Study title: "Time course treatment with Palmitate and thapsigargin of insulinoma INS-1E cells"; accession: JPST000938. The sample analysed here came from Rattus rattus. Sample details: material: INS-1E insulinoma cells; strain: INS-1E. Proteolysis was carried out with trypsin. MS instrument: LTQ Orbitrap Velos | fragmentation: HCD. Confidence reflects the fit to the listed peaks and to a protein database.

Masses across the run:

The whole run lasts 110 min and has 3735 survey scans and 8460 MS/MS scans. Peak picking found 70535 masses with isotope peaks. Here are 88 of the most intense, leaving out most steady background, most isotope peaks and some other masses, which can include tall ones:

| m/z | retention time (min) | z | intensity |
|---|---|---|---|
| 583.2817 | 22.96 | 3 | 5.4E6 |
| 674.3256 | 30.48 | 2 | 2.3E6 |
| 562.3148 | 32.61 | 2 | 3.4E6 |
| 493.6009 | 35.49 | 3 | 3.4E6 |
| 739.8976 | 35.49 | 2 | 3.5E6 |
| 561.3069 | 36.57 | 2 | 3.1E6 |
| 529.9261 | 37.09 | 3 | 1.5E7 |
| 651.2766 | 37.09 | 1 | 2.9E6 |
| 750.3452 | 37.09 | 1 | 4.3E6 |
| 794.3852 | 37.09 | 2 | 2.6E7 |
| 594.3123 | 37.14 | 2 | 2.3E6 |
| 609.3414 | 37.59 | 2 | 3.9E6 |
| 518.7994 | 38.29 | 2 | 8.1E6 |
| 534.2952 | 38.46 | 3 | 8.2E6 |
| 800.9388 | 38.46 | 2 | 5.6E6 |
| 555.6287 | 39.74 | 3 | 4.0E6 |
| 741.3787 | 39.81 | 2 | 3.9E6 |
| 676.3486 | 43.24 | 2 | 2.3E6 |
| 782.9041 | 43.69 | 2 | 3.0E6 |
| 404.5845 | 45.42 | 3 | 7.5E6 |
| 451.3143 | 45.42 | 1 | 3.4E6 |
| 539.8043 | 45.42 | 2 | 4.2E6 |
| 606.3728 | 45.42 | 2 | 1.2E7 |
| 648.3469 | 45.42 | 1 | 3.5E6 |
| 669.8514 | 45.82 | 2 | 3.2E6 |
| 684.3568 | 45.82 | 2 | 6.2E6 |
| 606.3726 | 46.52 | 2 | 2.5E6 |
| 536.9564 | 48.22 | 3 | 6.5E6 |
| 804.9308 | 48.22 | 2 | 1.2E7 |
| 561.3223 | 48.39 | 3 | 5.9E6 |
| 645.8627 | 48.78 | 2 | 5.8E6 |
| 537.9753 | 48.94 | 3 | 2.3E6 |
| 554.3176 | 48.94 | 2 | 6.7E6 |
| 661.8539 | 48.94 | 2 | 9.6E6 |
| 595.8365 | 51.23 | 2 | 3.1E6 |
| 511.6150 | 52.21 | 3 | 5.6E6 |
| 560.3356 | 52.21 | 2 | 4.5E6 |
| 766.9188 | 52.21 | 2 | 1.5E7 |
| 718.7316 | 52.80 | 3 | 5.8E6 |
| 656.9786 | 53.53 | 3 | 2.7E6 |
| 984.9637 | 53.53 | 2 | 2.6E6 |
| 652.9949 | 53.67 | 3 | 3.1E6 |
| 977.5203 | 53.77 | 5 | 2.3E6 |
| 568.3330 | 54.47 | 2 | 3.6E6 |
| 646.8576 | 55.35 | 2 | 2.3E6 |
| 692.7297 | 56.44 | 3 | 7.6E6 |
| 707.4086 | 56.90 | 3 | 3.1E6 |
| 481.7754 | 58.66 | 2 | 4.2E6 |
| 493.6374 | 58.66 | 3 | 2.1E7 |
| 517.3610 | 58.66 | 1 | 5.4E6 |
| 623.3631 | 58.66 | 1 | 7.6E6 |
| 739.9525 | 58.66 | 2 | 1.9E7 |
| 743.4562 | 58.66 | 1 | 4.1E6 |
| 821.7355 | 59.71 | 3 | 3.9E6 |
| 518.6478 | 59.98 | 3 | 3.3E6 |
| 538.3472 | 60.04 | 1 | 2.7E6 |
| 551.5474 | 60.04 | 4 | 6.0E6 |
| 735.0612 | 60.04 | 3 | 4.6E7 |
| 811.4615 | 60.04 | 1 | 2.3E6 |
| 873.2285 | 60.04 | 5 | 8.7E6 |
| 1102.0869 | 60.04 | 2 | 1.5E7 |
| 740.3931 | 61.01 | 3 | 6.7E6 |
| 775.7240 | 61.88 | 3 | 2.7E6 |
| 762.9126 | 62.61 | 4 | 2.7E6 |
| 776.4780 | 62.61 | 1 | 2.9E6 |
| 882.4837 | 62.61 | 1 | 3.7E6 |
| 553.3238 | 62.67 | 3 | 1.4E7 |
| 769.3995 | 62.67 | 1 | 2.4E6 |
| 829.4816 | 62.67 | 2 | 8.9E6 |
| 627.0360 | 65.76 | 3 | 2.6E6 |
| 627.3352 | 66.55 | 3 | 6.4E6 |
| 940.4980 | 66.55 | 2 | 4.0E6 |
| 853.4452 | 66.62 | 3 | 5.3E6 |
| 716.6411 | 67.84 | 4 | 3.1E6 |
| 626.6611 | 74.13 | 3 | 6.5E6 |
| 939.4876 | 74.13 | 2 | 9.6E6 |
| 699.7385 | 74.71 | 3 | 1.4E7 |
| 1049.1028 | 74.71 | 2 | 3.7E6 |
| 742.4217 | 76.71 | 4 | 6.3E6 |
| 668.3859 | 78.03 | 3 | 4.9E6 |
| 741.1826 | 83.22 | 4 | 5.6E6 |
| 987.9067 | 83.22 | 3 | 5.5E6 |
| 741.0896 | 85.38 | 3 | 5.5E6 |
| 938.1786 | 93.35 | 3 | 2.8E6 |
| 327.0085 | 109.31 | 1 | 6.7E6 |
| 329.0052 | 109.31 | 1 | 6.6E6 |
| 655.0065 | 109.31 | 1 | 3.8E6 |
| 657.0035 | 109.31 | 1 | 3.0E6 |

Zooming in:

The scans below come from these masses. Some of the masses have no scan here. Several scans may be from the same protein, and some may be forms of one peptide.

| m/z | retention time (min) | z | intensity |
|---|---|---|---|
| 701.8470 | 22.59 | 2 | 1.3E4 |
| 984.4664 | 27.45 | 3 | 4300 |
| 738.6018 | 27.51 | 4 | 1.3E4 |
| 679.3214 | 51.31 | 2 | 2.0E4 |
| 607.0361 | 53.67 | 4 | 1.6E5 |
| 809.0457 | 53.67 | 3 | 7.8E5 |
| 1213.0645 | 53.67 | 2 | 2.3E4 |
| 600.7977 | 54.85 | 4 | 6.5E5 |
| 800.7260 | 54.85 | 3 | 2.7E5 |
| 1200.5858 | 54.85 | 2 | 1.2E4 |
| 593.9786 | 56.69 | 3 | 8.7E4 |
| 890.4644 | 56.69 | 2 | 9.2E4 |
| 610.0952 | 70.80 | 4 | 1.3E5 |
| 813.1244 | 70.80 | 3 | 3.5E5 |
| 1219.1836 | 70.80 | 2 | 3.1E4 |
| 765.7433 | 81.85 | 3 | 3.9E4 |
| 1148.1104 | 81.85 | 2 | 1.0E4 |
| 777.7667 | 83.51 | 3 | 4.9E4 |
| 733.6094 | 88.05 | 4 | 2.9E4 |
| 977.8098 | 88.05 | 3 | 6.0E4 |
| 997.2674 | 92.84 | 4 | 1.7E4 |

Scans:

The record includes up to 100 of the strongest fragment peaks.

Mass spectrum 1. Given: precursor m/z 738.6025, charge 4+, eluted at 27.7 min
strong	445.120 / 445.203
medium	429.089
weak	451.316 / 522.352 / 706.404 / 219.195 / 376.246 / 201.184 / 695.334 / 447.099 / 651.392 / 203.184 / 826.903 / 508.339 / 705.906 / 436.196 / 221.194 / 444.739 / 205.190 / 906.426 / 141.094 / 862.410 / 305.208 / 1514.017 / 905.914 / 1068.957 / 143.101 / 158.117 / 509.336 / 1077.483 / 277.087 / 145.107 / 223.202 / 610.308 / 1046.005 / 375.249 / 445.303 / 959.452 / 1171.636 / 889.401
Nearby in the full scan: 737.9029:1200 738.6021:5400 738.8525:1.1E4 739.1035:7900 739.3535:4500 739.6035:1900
What each peak is: 305.208 -> cleaved tag | 376.246 -> b1 | 451.316 -> y1 | 522.352 -> y2 | 610.308 -> b3 | 651.392 -> y3 | 826.903 -> b12 2+ | 862.410 -> b13 2+ | 905.914 -> b14 2+ | 906.426 -> b14 2+ isotope | 1068.957 -> b18-NH3 2+ | 1077.483 -> b18 2+
ID: (+304.21)-AM(+15.99)SVTGEQREENASGNGDM(+15.99)EAK(+304.21) (90%)

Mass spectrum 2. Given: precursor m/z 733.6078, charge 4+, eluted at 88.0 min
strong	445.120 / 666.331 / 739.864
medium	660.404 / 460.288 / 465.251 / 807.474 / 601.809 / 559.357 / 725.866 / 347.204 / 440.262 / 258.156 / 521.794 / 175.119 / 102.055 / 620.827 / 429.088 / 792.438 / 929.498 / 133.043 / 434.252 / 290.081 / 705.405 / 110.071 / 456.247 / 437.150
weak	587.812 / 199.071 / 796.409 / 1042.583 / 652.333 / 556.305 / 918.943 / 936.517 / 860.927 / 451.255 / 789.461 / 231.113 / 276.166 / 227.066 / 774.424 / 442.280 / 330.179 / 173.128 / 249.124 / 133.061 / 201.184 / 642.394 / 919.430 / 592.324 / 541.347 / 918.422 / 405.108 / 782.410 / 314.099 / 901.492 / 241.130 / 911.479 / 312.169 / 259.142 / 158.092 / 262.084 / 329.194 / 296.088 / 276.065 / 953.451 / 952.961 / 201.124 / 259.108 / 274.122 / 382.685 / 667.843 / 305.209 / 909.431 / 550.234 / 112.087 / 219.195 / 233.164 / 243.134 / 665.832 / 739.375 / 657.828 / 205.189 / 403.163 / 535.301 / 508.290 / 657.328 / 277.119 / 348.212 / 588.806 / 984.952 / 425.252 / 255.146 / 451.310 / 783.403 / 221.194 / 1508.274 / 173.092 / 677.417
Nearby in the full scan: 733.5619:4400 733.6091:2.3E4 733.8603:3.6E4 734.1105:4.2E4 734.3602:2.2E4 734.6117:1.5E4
What each peak is: 102.055 -> imm. E | 110.071 -> imm. H | 112.087 -> imm. R-NH3 | 133.043 -> imm. C(cam) | 158.092 -> y1-NH3 | 173.092 -> int AT | 173.128 -> int LS-CO | 175.119 -> y1 | 201.124 -> int LS | 231.113 -> int FT-H2O | 243.134 -> int IE | 249.124 -> int FT | 258.156 -> y2-H2O | 259.108 -> int EF-H2O | 259.142 -> y2-NH3 | 262.084 -> int C(+57.02)E-CO | 274.122 -> int LC(+57.02) | 276.065 -> int DC(+57.02) | 276.166 -> y2 | 277.119 -> int EF | 290.081 -> int C(+57.02)E | 305.209 -> cleaved tag | 329.194 -> y3-H2O | 330.179 -> y3-NH3 | 347.204 -> y3 | 348.212 -> y3 isotope | 403.163 -> int LC(+57.02)E | 405.108 -> int EDC(+57.02) | 434.252 -> b1 | 437.150 -> int C(+57.02)EF | 442.280 -> y4-H2O | 456.247 -> b6-H2O 2+ | 460.288 -> y4 | 465.251 -> b6 2+ | 521.794 -> b7 2+ | 535.301 -> b2 | 541.347 -> y5-H2O | 550.234 -> int LC(+57.02)EF | 559.357 -> y5 | 592.324 -> b3 | 601.809 -> b8 2+ | 642.394 -> y6-H2O | 657.328 -> b9-H2O 2+ | 657.828 -> b9-H2O 2+ isotope | 660.404 -> y6 | 666.331 -> b9 2+ | 677.417 -> a4 | 705.405 -> b4 | 739.864 -> b10 2+ | 774.424 -> b5-H2O | 789.461 -> y7-H2O | 792.438 -> b5 | 796.409 -> b11 2+ | 807.474 -> y7 | 860.927 -> b12 2+ | 901.492 -> a6 | 909.431 -> b13-H2O 2+ | 911.479 -> b6-H2O | 929.498 -> b6 | 936.517 -> y8 | 1042.583 -> b7
ID: (+304.21)-ETGLSHLC(+57.02)EFIEDC(+57.02)EFTVLATR (99%)

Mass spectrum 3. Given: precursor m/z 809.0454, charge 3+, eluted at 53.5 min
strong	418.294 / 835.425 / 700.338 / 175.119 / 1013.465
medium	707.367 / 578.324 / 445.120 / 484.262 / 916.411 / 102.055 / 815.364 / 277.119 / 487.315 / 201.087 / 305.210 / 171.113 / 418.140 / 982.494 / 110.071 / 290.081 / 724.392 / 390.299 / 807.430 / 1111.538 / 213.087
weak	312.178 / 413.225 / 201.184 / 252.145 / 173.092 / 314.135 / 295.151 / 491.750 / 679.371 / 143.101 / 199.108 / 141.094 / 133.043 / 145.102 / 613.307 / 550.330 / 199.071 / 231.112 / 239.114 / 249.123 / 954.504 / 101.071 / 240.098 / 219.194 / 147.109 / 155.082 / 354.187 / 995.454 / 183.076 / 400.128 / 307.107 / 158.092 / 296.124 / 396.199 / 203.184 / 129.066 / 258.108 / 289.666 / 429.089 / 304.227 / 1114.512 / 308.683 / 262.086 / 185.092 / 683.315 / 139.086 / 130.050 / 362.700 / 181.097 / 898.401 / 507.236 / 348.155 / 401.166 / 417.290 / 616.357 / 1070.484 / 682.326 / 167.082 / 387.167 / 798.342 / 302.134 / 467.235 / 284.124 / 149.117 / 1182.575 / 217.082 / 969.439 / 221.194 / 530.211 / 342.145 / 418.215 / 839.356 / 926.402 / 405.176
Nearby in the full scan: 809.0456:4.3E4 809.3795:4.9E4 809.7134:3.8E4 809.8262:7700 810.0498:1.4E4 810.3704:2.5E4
What each peak is: 101.071 -> imm. Q | 102.055 -> imm. E | 110.071 -> imm. H | 133.043 -> imm. C(cam) | 155.082 -> int AT-H2O | 158.092 -> y1-NH3 | 171.113 -> int TP-CO | 173.092 -> int AT | 175.119 -> y1 | 181.097 -> int TP-H2O | 183.076 -> int EA-H2O | 199.071 -> int TD-H2O | 199.108 -> int TP | 201.087 -> int EA | 217.082 -> int TD | 239.114 -> int TH | 240.098 -> int EQ-H2O | 249.123 -> int FE-CO | 258.108 -> int EQ | 262.086 -> int C(+57.02)E-CO | 277.119 -> int FE | 284.124 -> int AET-H2O | 290.081 -> int C(+57.02)E | 295.151 -> y2-NH3 | 296.124 -> int PTD-H2O | 302.134 -> int AET | 305.210 -> cleaved tag | 312.178 -> y2 | 314.135 -> int PTD | 348.155 -> int FEA | 387.167 -> int EQF-H2O | 390.299 -> a1 | 396.199 -> y3-NH3 | 400.128 -> int C(+57.02)EQ-H2O | 401.166 -> int PTDS | 405.176 -> int EQF | 413.225 -> y3 | 418.140 -> int C(+57.02)EQ | 418.294 -> b1 | 467.235 -> y4-NH3 | 484.262 -> y4 | 507.236 -> y9 2+ | 530.211 -> int PTDSE | 550.330 -> a2 | 578.324 -> b2 | 613.307 -> y5 | 679.371 -> a3 | 682.326 -> y6-H2O | 683.315 -> y6-NH3 | 700.338 -> y6 | 707.367 -> b3 | 798.342 -> y7-NH3 | 807.430 -> a4 | 815.364 -> y7 | 835.425 -> b4 | 898.401 -> y8-H2O | 916.411 -> y8 | 954.504 -> a5 | 982.494 -> b5 | 995.454 -> y9-H2O | 1013.465 -> y9 | 1111.538 -> b6 | 1114.512 -> y10 | 1182.575 -> b7
ID: (+304.21)-IC(+57.02)EQFEAETPTDSEATHR (99%)

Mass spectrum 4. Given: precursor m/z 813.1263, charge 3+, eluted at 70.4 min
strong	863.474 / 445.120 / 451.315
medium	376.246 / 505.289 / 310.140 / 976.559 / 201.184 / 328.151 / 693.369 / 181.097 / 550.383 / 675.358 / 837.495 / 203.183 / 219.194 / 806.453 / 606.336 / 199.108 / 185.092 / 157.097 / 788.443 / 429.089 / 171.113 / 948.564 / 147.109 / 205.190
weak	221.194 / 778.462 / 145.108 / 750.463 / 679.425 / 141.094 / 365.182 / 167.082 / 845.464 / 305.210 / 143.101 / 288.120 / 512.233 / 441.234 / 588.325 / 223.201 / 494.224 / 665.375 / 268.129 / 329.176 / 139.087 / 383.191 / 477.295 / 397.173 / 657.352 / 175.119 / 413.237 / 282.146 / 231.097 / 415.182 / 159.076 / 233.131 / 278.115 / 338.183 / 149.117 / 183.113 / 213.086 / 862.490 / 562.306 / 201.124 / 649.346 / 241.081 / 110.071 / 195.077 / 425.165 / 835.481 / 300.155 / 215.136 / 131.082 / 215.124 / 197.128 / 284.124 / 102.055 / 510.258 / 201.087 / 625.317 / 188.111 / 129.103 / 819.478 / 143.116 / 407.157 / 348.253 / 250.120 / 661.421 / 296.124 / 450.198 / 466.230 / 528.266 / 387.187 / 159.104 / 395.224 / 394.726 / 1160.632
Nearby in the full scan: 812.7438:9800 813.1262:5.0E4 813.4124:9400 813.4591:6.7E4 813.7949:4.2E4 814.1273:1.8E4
What each peak is: 102.055 -> imm. E | 131.082 -> int SA-CO | 143.116 -> int LG-CO | 157.097 -> int PS-CO | 159.076 -> int SA | 167.082 -> int PS-H2O | 171.113 -> int LG | 181.097 -> int PT-H2O | 183.113 -> int SL-H2O | 185.092 -> int PS | 199.108 -> int PT | 201.087 -> int AE | 201.124 -> int SL | 213.086 -> int ET-H2O | 231.097 -> int ET | 282.146 -> int PSP | 288.120 -> int SAE | 300.155 -> int AEV | 305.210 -> cleaved tag | 310.140 -> int PTE-H2O | 328.151 -> int PTE | 348.253 -> a1 | 376.246 -> b1 | 383.191 -> int PSPT | 387.187 -> int SAEV | 395.224 -> int IPSP | 415.182 -> int SPTE | 441.234 -> int PTEI | 451.315 -> y1 | 477.295 -> a2 | 505.289 -> b2 | 512.233 -> int PSPTE | 528.266 -> int PTEIS | 550.383 -> y2 | 588.325 -> b3-H2O | 606.336 -> b3 | 625.317 -> int PSPTEI | 661.421 -> y3-H2O | 665.375 -> a4 | 675.358 -> b4-H2O | 679.425 -> y3 | 693.369 -> b4 | 750.463 -> y4 | 778.462 -> a5 | 788.443 -> b5-H2O | 806.453 -> b5 | 819.478 -> y5-H2O | 835.481 -> a6 | 837.495 -> y5 | 845.464 -> b6-H2O | 863.474 -> b6 | 948.564 -> a7 | 976.559 -> b7 | 1160.632 -> b9
ID: (+304.21)-AETSLGIPSPTEISAEVK(+304.21) (99%)

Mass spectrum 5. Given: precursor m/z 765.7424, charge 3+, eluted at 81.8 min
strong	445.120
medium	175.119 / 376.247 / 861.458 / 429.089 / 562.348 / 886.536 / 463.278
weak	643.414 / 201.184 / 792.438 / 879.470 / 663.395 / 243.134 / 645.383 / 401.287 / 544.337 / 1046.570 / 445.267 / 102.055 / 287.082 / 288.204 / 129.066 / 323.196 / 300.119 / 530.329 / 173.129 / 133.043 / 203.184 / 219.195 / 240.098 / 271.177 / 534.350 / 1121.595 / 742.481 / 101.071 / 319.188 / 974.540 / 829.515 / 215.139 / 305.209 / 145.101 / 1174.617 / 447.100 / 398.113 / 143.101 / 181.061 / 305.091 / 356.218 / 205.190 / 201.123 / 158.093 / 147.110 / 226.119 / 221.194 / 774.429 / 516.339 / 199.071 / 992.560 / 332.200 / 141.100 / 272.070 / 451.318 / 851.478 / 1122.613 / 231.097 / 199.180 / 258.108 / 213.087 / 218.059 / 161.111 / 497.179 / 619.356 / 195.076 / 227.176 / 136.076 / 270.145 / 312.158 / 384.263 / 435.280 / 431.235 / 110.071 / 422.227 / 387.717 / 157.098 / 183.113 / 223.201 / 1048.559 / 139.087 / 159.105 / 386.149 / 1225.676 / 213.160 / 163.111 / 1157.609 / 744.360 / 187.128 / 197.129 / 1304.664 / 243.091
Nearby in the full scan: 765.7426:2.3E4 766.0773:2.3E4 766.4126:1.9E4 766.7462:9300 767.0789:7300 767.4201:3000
What each peak is: 101.071 -> imm. Q | 102.055 -> imm. E | 133.043 -> imm. C(cam) | 158.093 -> y1-NH3 | 173.129 -> int VT-CO | 175.119 -> y1 | 183.113 -> int VT-H2O | 199.180 -> int LL-CO | 201.123 -> int VT | 213.087 -> int TE-H2O | 213.160 -> int VL | 215.139 -> int LE-CO | 218.059 -> int C(+57.02)G | 227.176 -> int LL | 231.097 -> int TE | 240.098 -> int EQ-H2O | 243.134 -> int LE | 258.108 -> int EQ | 271.177 -> y2-NH3 | 287.082 -> int C(+57.02)GS-H2O | 288.204 -> y2 | 305.091 -> int C(+57.02)GS | 305.209 -> cleaved tag | 356.218 -> int LEL | 376.247 -> b1 | 384.263 -> y3-NH3 | 401.287 -> y3 | 435.280 -> a2 | 445.267 -> b2-H2O | 463.278 -> b2 | 530.329 -> y4 | 534.350 -> a3 | 544.337 -> b3-H2O | 562.348 -> b3 | 643.414 -> y5 | 645.383 -> b4-H2O | 663.395 -> b4 | 742.481 -> y6 | 774.429 -> b5-H2O | 792.438 -> b5 | 829.515 -> y7 | 851.478 -> a6 | 861.458 -> b6-H2O | 879.470 -> b6 | 886.536 -> y8 | 974.540 -> b7-H2O | 992.560 -> b7 | 1046.570 -> y9 | 1121.595 -> b8 | 1122.613 -> b8 isotope | 1157.609 -> y10-NH3 | 1174.617 -> y10
ID: (+304.21)-ASVTESLEQC(+57.02)GSVLELLR (99%)

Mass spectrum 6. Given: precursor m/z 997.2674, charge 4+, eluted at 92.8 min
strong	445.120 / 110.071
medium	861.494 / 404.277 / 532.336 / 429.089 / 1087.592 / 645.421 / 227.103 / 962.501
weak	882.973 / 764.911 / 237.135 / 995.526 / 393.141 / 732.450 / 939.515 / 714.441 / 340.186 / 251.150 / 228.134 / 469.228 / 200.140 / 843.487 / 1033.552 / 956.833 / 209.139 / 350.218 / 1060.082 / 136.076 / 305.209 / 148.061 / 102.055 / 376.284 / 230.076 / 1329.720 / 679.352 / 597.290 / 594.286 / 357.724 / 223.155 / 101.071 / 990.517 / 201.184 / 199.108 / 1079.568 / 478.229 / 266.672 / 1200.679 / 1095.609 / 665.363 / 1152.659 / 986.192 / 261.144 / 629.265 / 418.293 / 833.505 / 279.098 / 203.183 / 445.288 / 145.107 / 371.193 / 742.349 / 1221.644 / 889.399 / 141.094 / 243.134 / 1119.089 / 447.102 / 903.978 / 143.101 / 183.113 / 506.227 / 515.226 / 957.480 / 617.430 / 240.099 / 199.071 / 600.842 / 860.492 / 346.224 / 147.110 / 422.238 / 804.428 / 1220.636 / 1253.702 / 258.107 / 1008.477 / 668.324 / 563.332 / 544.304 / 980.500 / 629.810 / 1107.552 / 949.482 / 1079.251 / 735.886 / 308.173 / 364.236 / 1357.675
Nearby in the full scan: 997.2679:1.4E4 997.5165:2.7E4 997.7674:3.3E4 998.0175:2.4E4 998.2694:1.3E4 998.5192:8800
What each peak is: 101.071 -> imm. Q | 102.055 -> imm. E | 110.071 -> imm. H | 136.076 -> imm. Y | 148.061 -> y1 | 199.108 -> int EP-CO | 200.140 -> int NI-CO | 209.139 -> int VH-CO | 223.155 -> int HL-CO | 227.103 -> int EP | 228.134 -> int NI | 230.076 -> int DN | 237.135 -> int VH | 240.099 -> int EQ-H2O | 243.134 -> y2-H2O | 251.150 -> int HL | 258.107 -> int EQ | 261.144 -> y2 | 279.098 -> int YD | 305.209 -> cleaved tag | 308.173 -> int AVH | 340.186 -> int PEL | 350.218 -> int VHL | 364.236 -> int HLI | 371.193 -> int LEQ | 376.284 -> a1 | 393.141 -> int YDN | 404.277 -> b1 | 469.228 -> int EPEL | 506.227 -> int YDNI | 515.226 -> int HVYD | 532.336 -> b2 | 597.290 -> int PELEQ | 617.430 -> a3 | 645.421 -> b3 | 668.324 -> int PELEQA | 714.441 -> b4-H2O | 732.450 -> b4 | 833.505 -> a5 | 843.487 -> b5-H2O | 861.494 -> b5 | 882.973 -> b13 2+ | 889.399 -> y7 | 939.515 -> b14 2+ | 962.501 -> b23 3+ | 995.526 -> b24 3+ | 1060.082 -> b16 2+ | 1087.592 -> b7 | 1095.609 -> b17 2+ | 1200.679 -> b8 | 1220.636 -> y21-H2O 2+ | 1329.720 -> b9
ID: (+304.21)-VQLSEPELEQAVHLIQALSNHEDVIHVYDNIE (99%)

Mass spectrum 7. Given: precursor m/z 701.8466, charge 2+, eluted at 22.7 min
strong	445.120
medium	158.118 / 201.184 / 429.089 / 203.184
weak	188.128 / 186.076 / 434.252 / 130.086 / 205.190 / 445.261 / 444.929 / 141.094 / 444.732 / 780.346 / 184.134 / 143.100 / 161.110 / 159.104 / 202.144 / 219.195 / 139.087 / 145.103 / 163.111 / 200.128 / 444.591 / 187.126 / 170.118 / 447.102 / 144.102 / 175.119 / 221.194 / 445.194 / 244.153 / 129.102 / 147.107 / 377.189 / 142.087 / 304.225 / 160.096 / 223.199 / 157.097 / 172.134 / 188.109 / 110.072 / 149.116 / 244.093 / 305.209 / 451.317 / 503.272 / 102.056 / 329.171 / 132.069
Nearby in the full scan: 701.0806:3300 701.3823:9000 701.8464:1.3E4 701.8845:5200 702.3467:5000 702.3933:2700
What each peak is: nothing assigned
ID: no peptide assigned

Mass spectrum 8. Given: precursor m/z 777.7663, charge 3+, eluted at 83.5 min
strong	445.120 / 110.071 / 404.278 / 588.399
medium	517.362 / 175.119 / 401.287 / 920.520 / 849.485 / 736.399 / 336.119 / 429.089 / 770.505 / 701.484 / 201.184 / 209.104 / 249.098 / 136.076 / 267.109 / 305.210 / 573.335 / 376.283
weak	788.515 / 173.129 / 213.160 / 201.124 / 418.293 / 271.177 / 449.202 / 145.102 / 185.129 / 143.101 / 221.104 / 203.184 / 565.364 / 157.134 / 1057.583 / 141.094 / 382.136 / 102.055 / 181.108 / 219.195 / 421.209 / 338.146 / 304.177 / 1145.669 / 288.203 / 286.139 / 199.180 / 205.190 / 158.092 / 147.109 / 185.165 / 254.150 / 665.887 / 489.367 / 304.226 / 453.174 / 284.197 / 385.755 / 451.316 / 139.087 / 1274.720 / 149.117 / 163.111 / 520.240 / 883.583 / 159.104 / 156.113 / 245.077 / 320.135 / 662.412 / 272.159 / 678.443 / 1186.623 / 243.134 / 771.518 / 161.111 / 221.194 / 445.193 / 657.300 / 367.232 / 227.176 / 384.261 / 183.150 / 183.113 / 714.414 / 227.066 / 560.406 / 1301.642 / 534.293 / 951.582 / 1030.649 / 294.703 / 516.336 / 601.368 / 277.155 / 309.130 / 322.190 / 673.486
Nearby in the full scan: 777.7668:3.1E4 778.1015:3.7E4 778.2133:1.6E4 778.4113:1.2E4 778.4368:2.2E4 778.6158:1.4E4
What each peak is: 102.055 -> imm. E | 110.071 -> imm. H | 136.076 -> imm. Y | 157.134 -> int LA-CO | 158.092 -> y1-NH3 | 173.129 -> int LS-CO | 175.119 -> y1 | 181.108 -> int HA-CO | 183.113 -> int LS-H2O | 185.129 -> int LA | 199.180 -> int II-CO | 201.124 -> int LS | 209.104 -> int HA | 227.066 -> int ED-H2O | 227.176 -> int II | 243.134 -> int LE | 245.077 -> int ED | 249.098 -> int EH-H2O | 254.150 -> int ALS-H2O | 267.109 -> int EH | 271.177 -> y2-NH3 | 272.159 -> int ALS | 277.155 -> int LY | 286.139 -> int GDI | 288.203 -> y2 | 305.210 -> cleaved tag | 320.135 -> int EHA-H2O | 322.190 -> int HAL | 336.119 -> int YGD | 338.146 -> int EHA | 376.283 -> a1 | 382.136 -> int DEH | 384.261 -> y3-NH3 | 401.287 -> y3 | 404.278 -> b1 | 445.193 -> int SLED | 449.202 -> int LYGD | 453.174 -> int DEHA | 489.367 -> a2 | 517.362 -> b2 | 560.406 -> a3 | 573.335 -> y5 | 588.399 -> b3 | 673.486 -> a4 | 701.484 -> b4 | 736.399 -> y6 | 770.505 -> b5-H2O | 771.518 -> b5-H2O isotope | 788.515 -> b5 | 849.485 -> y7 | 883.583 -> b6-H2O | 920.520 -> y8 | 1030.649 -> b7 | 1057.583 -> y9 | 1145.669 -> b8 | 1186.623 -> y10 | 1274.720 -> b9 | 1301.642 -> y11
ID: (+304.21)-VLALSLEDEHALYGDIIR (99%)

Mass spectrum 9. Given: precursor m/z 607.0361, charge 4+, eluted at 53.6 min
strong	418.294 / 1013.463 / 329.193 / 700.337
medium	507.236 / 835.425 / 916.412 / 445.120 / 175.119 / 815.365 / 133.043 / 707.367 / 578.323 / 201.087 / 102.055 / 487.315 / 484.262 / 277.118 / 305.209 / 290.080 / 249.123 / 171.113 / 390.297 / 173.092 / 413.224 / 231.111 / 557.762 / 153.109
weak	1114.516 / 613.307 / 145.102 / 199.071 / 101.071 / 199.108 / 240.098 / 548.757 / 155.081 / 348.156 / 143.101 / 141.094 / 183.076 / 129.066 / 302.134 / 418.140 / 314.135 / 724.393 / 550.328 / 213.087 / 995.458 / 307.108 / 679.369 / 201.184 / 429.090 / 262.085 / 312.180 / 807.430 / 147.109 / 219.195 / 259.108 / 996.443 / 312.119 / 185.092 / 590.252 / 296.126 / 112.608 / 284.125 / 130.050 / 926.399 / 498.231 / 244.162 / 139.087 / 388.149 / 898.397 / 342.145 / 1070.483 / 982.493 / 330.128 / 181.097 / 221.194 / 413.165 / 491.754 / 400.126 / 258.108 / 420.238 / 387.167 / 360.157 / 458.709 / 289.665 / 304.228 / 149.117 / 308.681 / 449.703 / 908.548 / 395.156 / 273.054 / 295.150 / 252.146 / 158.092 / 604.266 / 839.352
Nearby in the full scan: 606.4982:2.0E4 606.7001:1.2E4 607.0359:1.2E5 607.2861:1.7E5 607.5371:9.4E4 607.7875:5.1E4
The same neutral mass as scan 3, in a different charge state and at about the same time. The peaks in common include scan 3's y4, y5, y6, y7, y8, y9, y9 2+ and y10.
What each peak is: 101.071 -> imm. Q | 102.055 -> imm. E | 133.043 -> imm. C(cam) | 155.081 -> int AT-H2O | 158.092 -> y1-NH3 | 171.113 -> int TP-CO | 173.092 -> int AT | 175.119 -> y1 | 181.097 -> int TP-H2O | 183.076 -> int EA-H2O | 199.108 -> int TP | 201.087 -> int EA | 240.098 -> int EQ-H2O | 249.123 -> int FE-CO | 258.108 -> int EQ | 259.108 -> int FE-H2O | 262.085 -> int C(+57.02)E-CO | 277.118 -> int FE | 284.125 -> int AET-H2O | 290.080 -> int C(+57.02)E | 295.150 -> y2-NH3 | 296.126 -> int PTD-H2O | 302.134 -> int AET | 305.209 -> cleaved tag | 312.119 -> int EAE-H2O | 312.180 -> y2 | 314.135 -> int PTD | 330.128 -> int EAE | 348.156 -> int FEA | 390.297 -> a1 | 400.126 -> int C(+57.02)EQ-H2O | 413.224 -> y3 | 418.140 -> int C(+57.02)EQ | 418.294 -> b1 | 449.703 -> y8-H2O 2+ | 458.709 -> y8 2+ | 484.262 -> y4 | 498.231 -> y9-H2O 2+ | 507.236 -> y9 2+ | 548.757 -> y10-H2O 2+ | 550.328 -> a2 | 557.762 -> y10 2+ | 578.323 -> b2 | 613.307 -> y5 | 679.369 -> a3 | 700.337 -> y6 | 707.367 -> b3 | 807.430 -> a4 | 815.365 -> y7 | 835.425 -> b4 | 898.397 -> y8-H2O | 916.412 -> y8 | 982.493 -> b5 | 995.458 -> y9-H2O | 996.443 -> y9-NH3 | 1013.463 -> y9 | 1114.516 -> y10
ID: (+304.21)-IC(+57.02)EQFEAETPTDSEATHR (99%)

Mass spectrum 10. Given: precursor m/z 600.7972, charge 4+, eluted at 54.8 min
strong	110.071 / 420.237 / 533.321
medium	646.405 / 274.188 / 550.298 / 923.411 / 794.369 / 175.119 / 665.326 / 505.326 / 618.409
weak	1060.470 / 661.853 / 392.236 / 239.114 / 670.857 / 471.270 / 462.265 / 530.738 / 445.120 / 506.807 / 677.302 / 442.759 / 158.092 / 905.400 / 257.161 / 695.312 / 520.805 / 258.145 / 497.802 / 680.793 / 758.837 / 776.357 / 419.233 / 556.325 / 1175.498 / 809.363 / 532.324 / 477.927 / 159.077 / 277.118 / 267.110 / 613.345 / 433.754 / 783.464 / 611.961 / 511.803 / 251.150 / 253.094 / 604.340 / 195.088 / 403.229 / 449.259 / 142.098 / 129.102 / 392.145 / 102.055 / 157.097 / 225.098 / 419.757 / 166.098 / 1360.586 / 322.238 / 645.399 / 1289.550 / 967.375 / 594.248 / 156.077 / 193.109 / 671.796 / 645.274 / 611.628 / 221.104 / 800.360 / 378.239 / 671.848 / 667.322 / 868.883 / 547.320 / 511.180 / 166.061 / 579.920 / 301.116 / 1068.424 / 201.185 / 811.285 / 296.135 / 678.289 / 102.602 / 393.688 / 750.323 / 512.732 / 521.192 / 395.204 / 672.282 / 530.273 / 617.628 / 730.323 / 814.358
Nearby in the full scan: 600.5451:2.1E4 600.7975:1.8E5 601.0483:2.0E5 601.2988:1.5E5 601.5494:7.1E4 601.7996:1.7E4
What each peak is: 102.055 -> imm. E | 110.071 -> imm. H | 129.102 -> int GV-CO | 157.097 -> int GV | 158.092 -> y1-NH3 | 159.077 -> int TG | 175.119 -> y1 | 221.104 -> int HT-H2O | 225.098 -> int DH-CO | 239.114 -> int HT | 251.150 -> int IH | 253.094 -> int DH | 257.161 -> y2-NH3 | 258.145 -> int TGV | 267.110 -> int HE | 274.188 -> y2 | 277.118 -> int FE | 296.135 -> int HTG | 301.116 -> int AND | 392.145 -> int EDF | 392.236 -> b4 2+ | 395.204 -> int HTGV | 403.229 -> y3 | 420.237 -> b1 | 433.754 -> b5-H2O 2+ | 442.759 -> b5 2+ | 462.265 -> b6-H2O 2+ | 471.270 -> b6 2+ | 505.326 -> a2 | 511.180 -> int DHEE | 511.803 -> b7-H2O 2+ | 520.805 -> b7 2+ | 521.192 -> int EEDF | 530.738 -> y8 2+ | 533.321 -> b2 | 547.320 -> b8-H2O 2+ | 550.298 -> y4 | 556.325 -> b8 2+ | 604.340 -> b9-H2O 2+ | 613.345 -> b9 2+ | 617.628 -> b14 3+ | 618.409 -> a3 | 645.274 -> y10 2+ | 646.405 -> b3 | 661.853 -> b10-H2O 2+ | 665.326 -> y5 | 670.857 -> b10 2+ | 671.796 -> y11-H2O 2+ | 672.282 -> y11-NH3 2+ | 680.793 -> y11 2+ | 730.323 -> y12 2+ | 750.323 -> y13-NH3 2+ | 758.837 -> y13 2+ | 776.357 -> y6-H2O | 783.464 -> b4 | 794.369 -> y6 | 800.360 -> y14-H2O 2+ | 809.363 -> y14 2+ | 868.883 -> y15-H2O 2+ | 905.400 -> y7-H2O | 923.411 -> y7 | 1060.470 -> y8 | 1175.498 -> y9 | 1289.550 -> y10 | 1360.586 -> y11
ID: (+304.21)-DLIHTGVANDHEEDFEVR (99%)

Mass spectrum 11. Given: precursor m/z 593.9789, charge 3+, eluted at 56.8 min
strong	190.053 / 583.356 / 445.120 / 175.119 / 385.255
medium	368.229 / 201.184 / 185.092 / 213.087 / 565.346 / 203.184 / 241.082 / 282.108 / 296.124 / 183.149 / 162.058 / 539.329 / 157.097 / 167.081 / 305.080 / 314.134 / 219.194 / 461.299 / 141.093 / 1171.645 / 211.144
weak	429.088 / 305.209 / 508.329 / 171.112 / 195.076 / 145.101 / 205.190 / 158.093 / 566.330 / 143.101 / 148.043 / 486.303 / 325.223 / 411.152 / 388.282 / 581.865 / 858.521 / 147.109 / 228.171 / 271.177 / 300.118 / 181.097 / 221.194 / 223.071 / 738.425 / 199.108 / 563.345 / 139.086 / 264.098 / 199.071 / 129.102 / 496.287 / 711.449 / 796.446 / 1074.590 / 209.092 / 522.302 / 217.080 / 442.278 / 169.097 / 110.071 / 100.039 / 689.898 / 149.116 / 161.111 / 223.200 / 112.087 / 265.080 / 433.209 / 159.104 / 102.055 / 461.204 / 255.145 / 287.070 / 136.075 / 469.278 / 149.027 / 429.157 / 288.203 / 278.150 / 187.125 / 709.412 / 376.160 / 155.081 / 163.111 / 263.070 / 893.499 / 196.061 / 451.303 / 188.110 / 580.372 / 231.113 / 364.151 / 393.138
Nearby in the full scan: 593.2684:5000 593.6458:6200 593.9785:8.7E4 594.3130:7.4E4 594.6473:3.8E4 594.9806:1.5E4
What each peak is: 102.055 -> imm. E | 112.087 -> imm. R-NH3 | 157.097 -> int PS-CO | 158.093 -> y1-NH3 | 162.058 -> a1 | 167.081 -> int PS-H2O | 171.112 -> int PT-CO | 175.119 -> y1 | 181.097 -> int PT-H2O | 183.149 -> int PL-CO | 185.092 -> int PS | 190.053 -> b1 | 199.071 -> int SE-H2O | 199.108 -> int PT | 211.144 -> int PL | 213.087 -> int DP | 217.080 -> int SE | 241.082 -> b2-CH4SO | 271.177 -> y2-NH3 | 282.108 -> int DPS-H2O | 287.070 -> b2-H2O | 288.203 -> y2 | 296.124 -> int PSE-H2O | 300.118 -> int DPS | 305.080 -> b2 | 305.209 -> cleaved tag | 314.134 -> int PSE | 364.151 -> int SEF | 368.229 -> y3-NH3 | 385.255 -> y3 | 429.157 -> int DPSE | 461.204 -> int PSEF | 469.278 -> y4-NH3 | 486.303 -> y4 | 508.329 -> y6 2+ | 565.346 -> y5-H2O | 566.330 -> y5-NH3 | 580.372 -> int FK(+304.21) | 581.865 -> y7 2+ | 583.356 -> y5 | 689.898 -> y9 2+ | 709.412 -> int EFK(+304.21) | 738.425 -> y10 2+ | 796.446 -> int SEFK(+304.21) | 893.499 -> int PSEFK(+304.21)
ID: (+42.01)-M(+15.99)DPSEFK(+304.21)PTPLR (99%)

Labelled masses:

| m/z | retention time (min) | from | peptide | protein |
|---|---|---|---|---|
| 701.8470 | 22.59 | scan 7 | no label | - |
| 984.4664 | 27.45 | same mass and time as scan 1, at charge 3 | (+304.21)-AM(+15.99)SVTGEQREENASGNGDM(+15.99)EAK(+304.21) | Syne2 |
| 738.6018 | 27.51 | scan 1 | (+304.21)-AM(+15.99)SVTGEQREENASGNGDM(+15.99)EAK(+304.21) | Syne2 |
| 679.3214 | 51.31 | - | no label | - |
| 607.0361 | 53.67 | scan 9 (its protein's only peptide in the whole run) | (+304.21)-IC(+57.02)EQFEAETPTDSEATHR | Pex19 (rests on one peptide) |
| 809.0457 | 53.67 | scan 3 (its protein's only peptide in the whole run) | (+304.21)-IC(+57.02)EQFEAETPTDSEATHR | Pex19 (rests on one peptide) |
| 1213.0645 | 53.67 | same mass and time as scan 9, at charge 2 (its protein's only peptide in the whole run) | (+304.21)-IC(+57.02)EQFEAETPTDSEATHR | Pex19 (rests on one peptide) |
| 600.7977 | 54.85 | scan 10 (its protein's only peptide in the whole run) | (+304.21)-DLIHTGVANDHEEDFEVR | Tnpo3 (rests on one peptide) |
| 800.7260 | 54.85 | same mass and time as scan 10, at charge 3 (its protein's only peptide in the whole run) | (+304.21)-DLIHTGVANDHEEDFEVR | Tnpo3 (rests on one peptide) |
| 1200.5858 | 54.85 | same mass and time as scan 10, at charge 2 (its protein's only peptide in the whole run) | (+304.21)-DLIHTGVANDHEEDFEVR | Tnpo3 (rests on one peptide) |
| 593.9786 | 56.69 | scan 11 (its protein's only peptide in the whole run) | (+42.01)-M(+15.99)DPSEFK(+304.21)PTPLR | Swi5 (rests on one peptide) |
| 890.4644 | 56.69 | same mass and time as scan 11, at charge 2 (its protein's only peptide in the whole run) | (+42.01)-M(+15.99)DPSEFK(+304.21)PTPLR | Swi5 (rests on one peptide) |
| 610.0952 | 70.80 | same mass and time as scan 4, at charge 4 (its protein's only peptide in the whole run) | (+304.21)-AETSLGIPSPTEISAEVK(+304.21) | Fam114a2 (rests on one peptide) |
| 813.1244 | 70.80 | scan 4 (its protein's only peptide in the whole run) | (+304.21)-AETSLGIPSPTEISAEVK(+304.21) | Fam114a2 (rests on one peptide) |
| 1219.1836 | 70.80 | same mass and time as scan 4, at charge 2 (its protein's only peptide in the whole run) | (+304.21)-AETSLGIPSPTEISAEVK(+304.21) | Fam114a2 (rests on one peptide) |
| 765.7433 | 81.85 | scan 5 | (+304.21)-ASVTESLEQC(+57.02)GSVLELLR | Syne2 |
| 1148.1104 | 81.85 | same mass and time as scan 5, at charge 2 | (+304.21)-ASVTESLEQC(+57.02)GSVLELLR | Syne2 |
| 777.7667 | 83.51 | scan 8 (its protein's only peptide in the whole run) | (+304.21)-VLALSLEDEHALYGDIIR | B3galnt1 (rests on one peptide) |
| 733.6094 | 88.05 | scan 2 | (+304.21)-ETGLSHLC(+57.02)EFIEDC(+57.02)EFTVLATR | Copg1 |
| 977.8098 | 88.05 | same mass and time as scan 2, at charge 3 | (+304.21)-ETGLSHLC(+57.02)EFIEDC(+57.02)EFTVLATR | Copg1 |
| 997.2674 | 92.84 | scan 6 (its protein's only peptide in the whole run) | (+304.21)-VQLSEPELEQAVHLIQALSNHEDVIHVYDNIE | Taco1 (rests on one peptide) |

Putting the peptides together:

- Scans 1 and 5: 2 peptides of Nesprin-2 (Syne2, A0A8I5ZNW6, Rattus norvegicus). These scans cover residues 1526-1543 and 3212-3233 of its 6900 residues.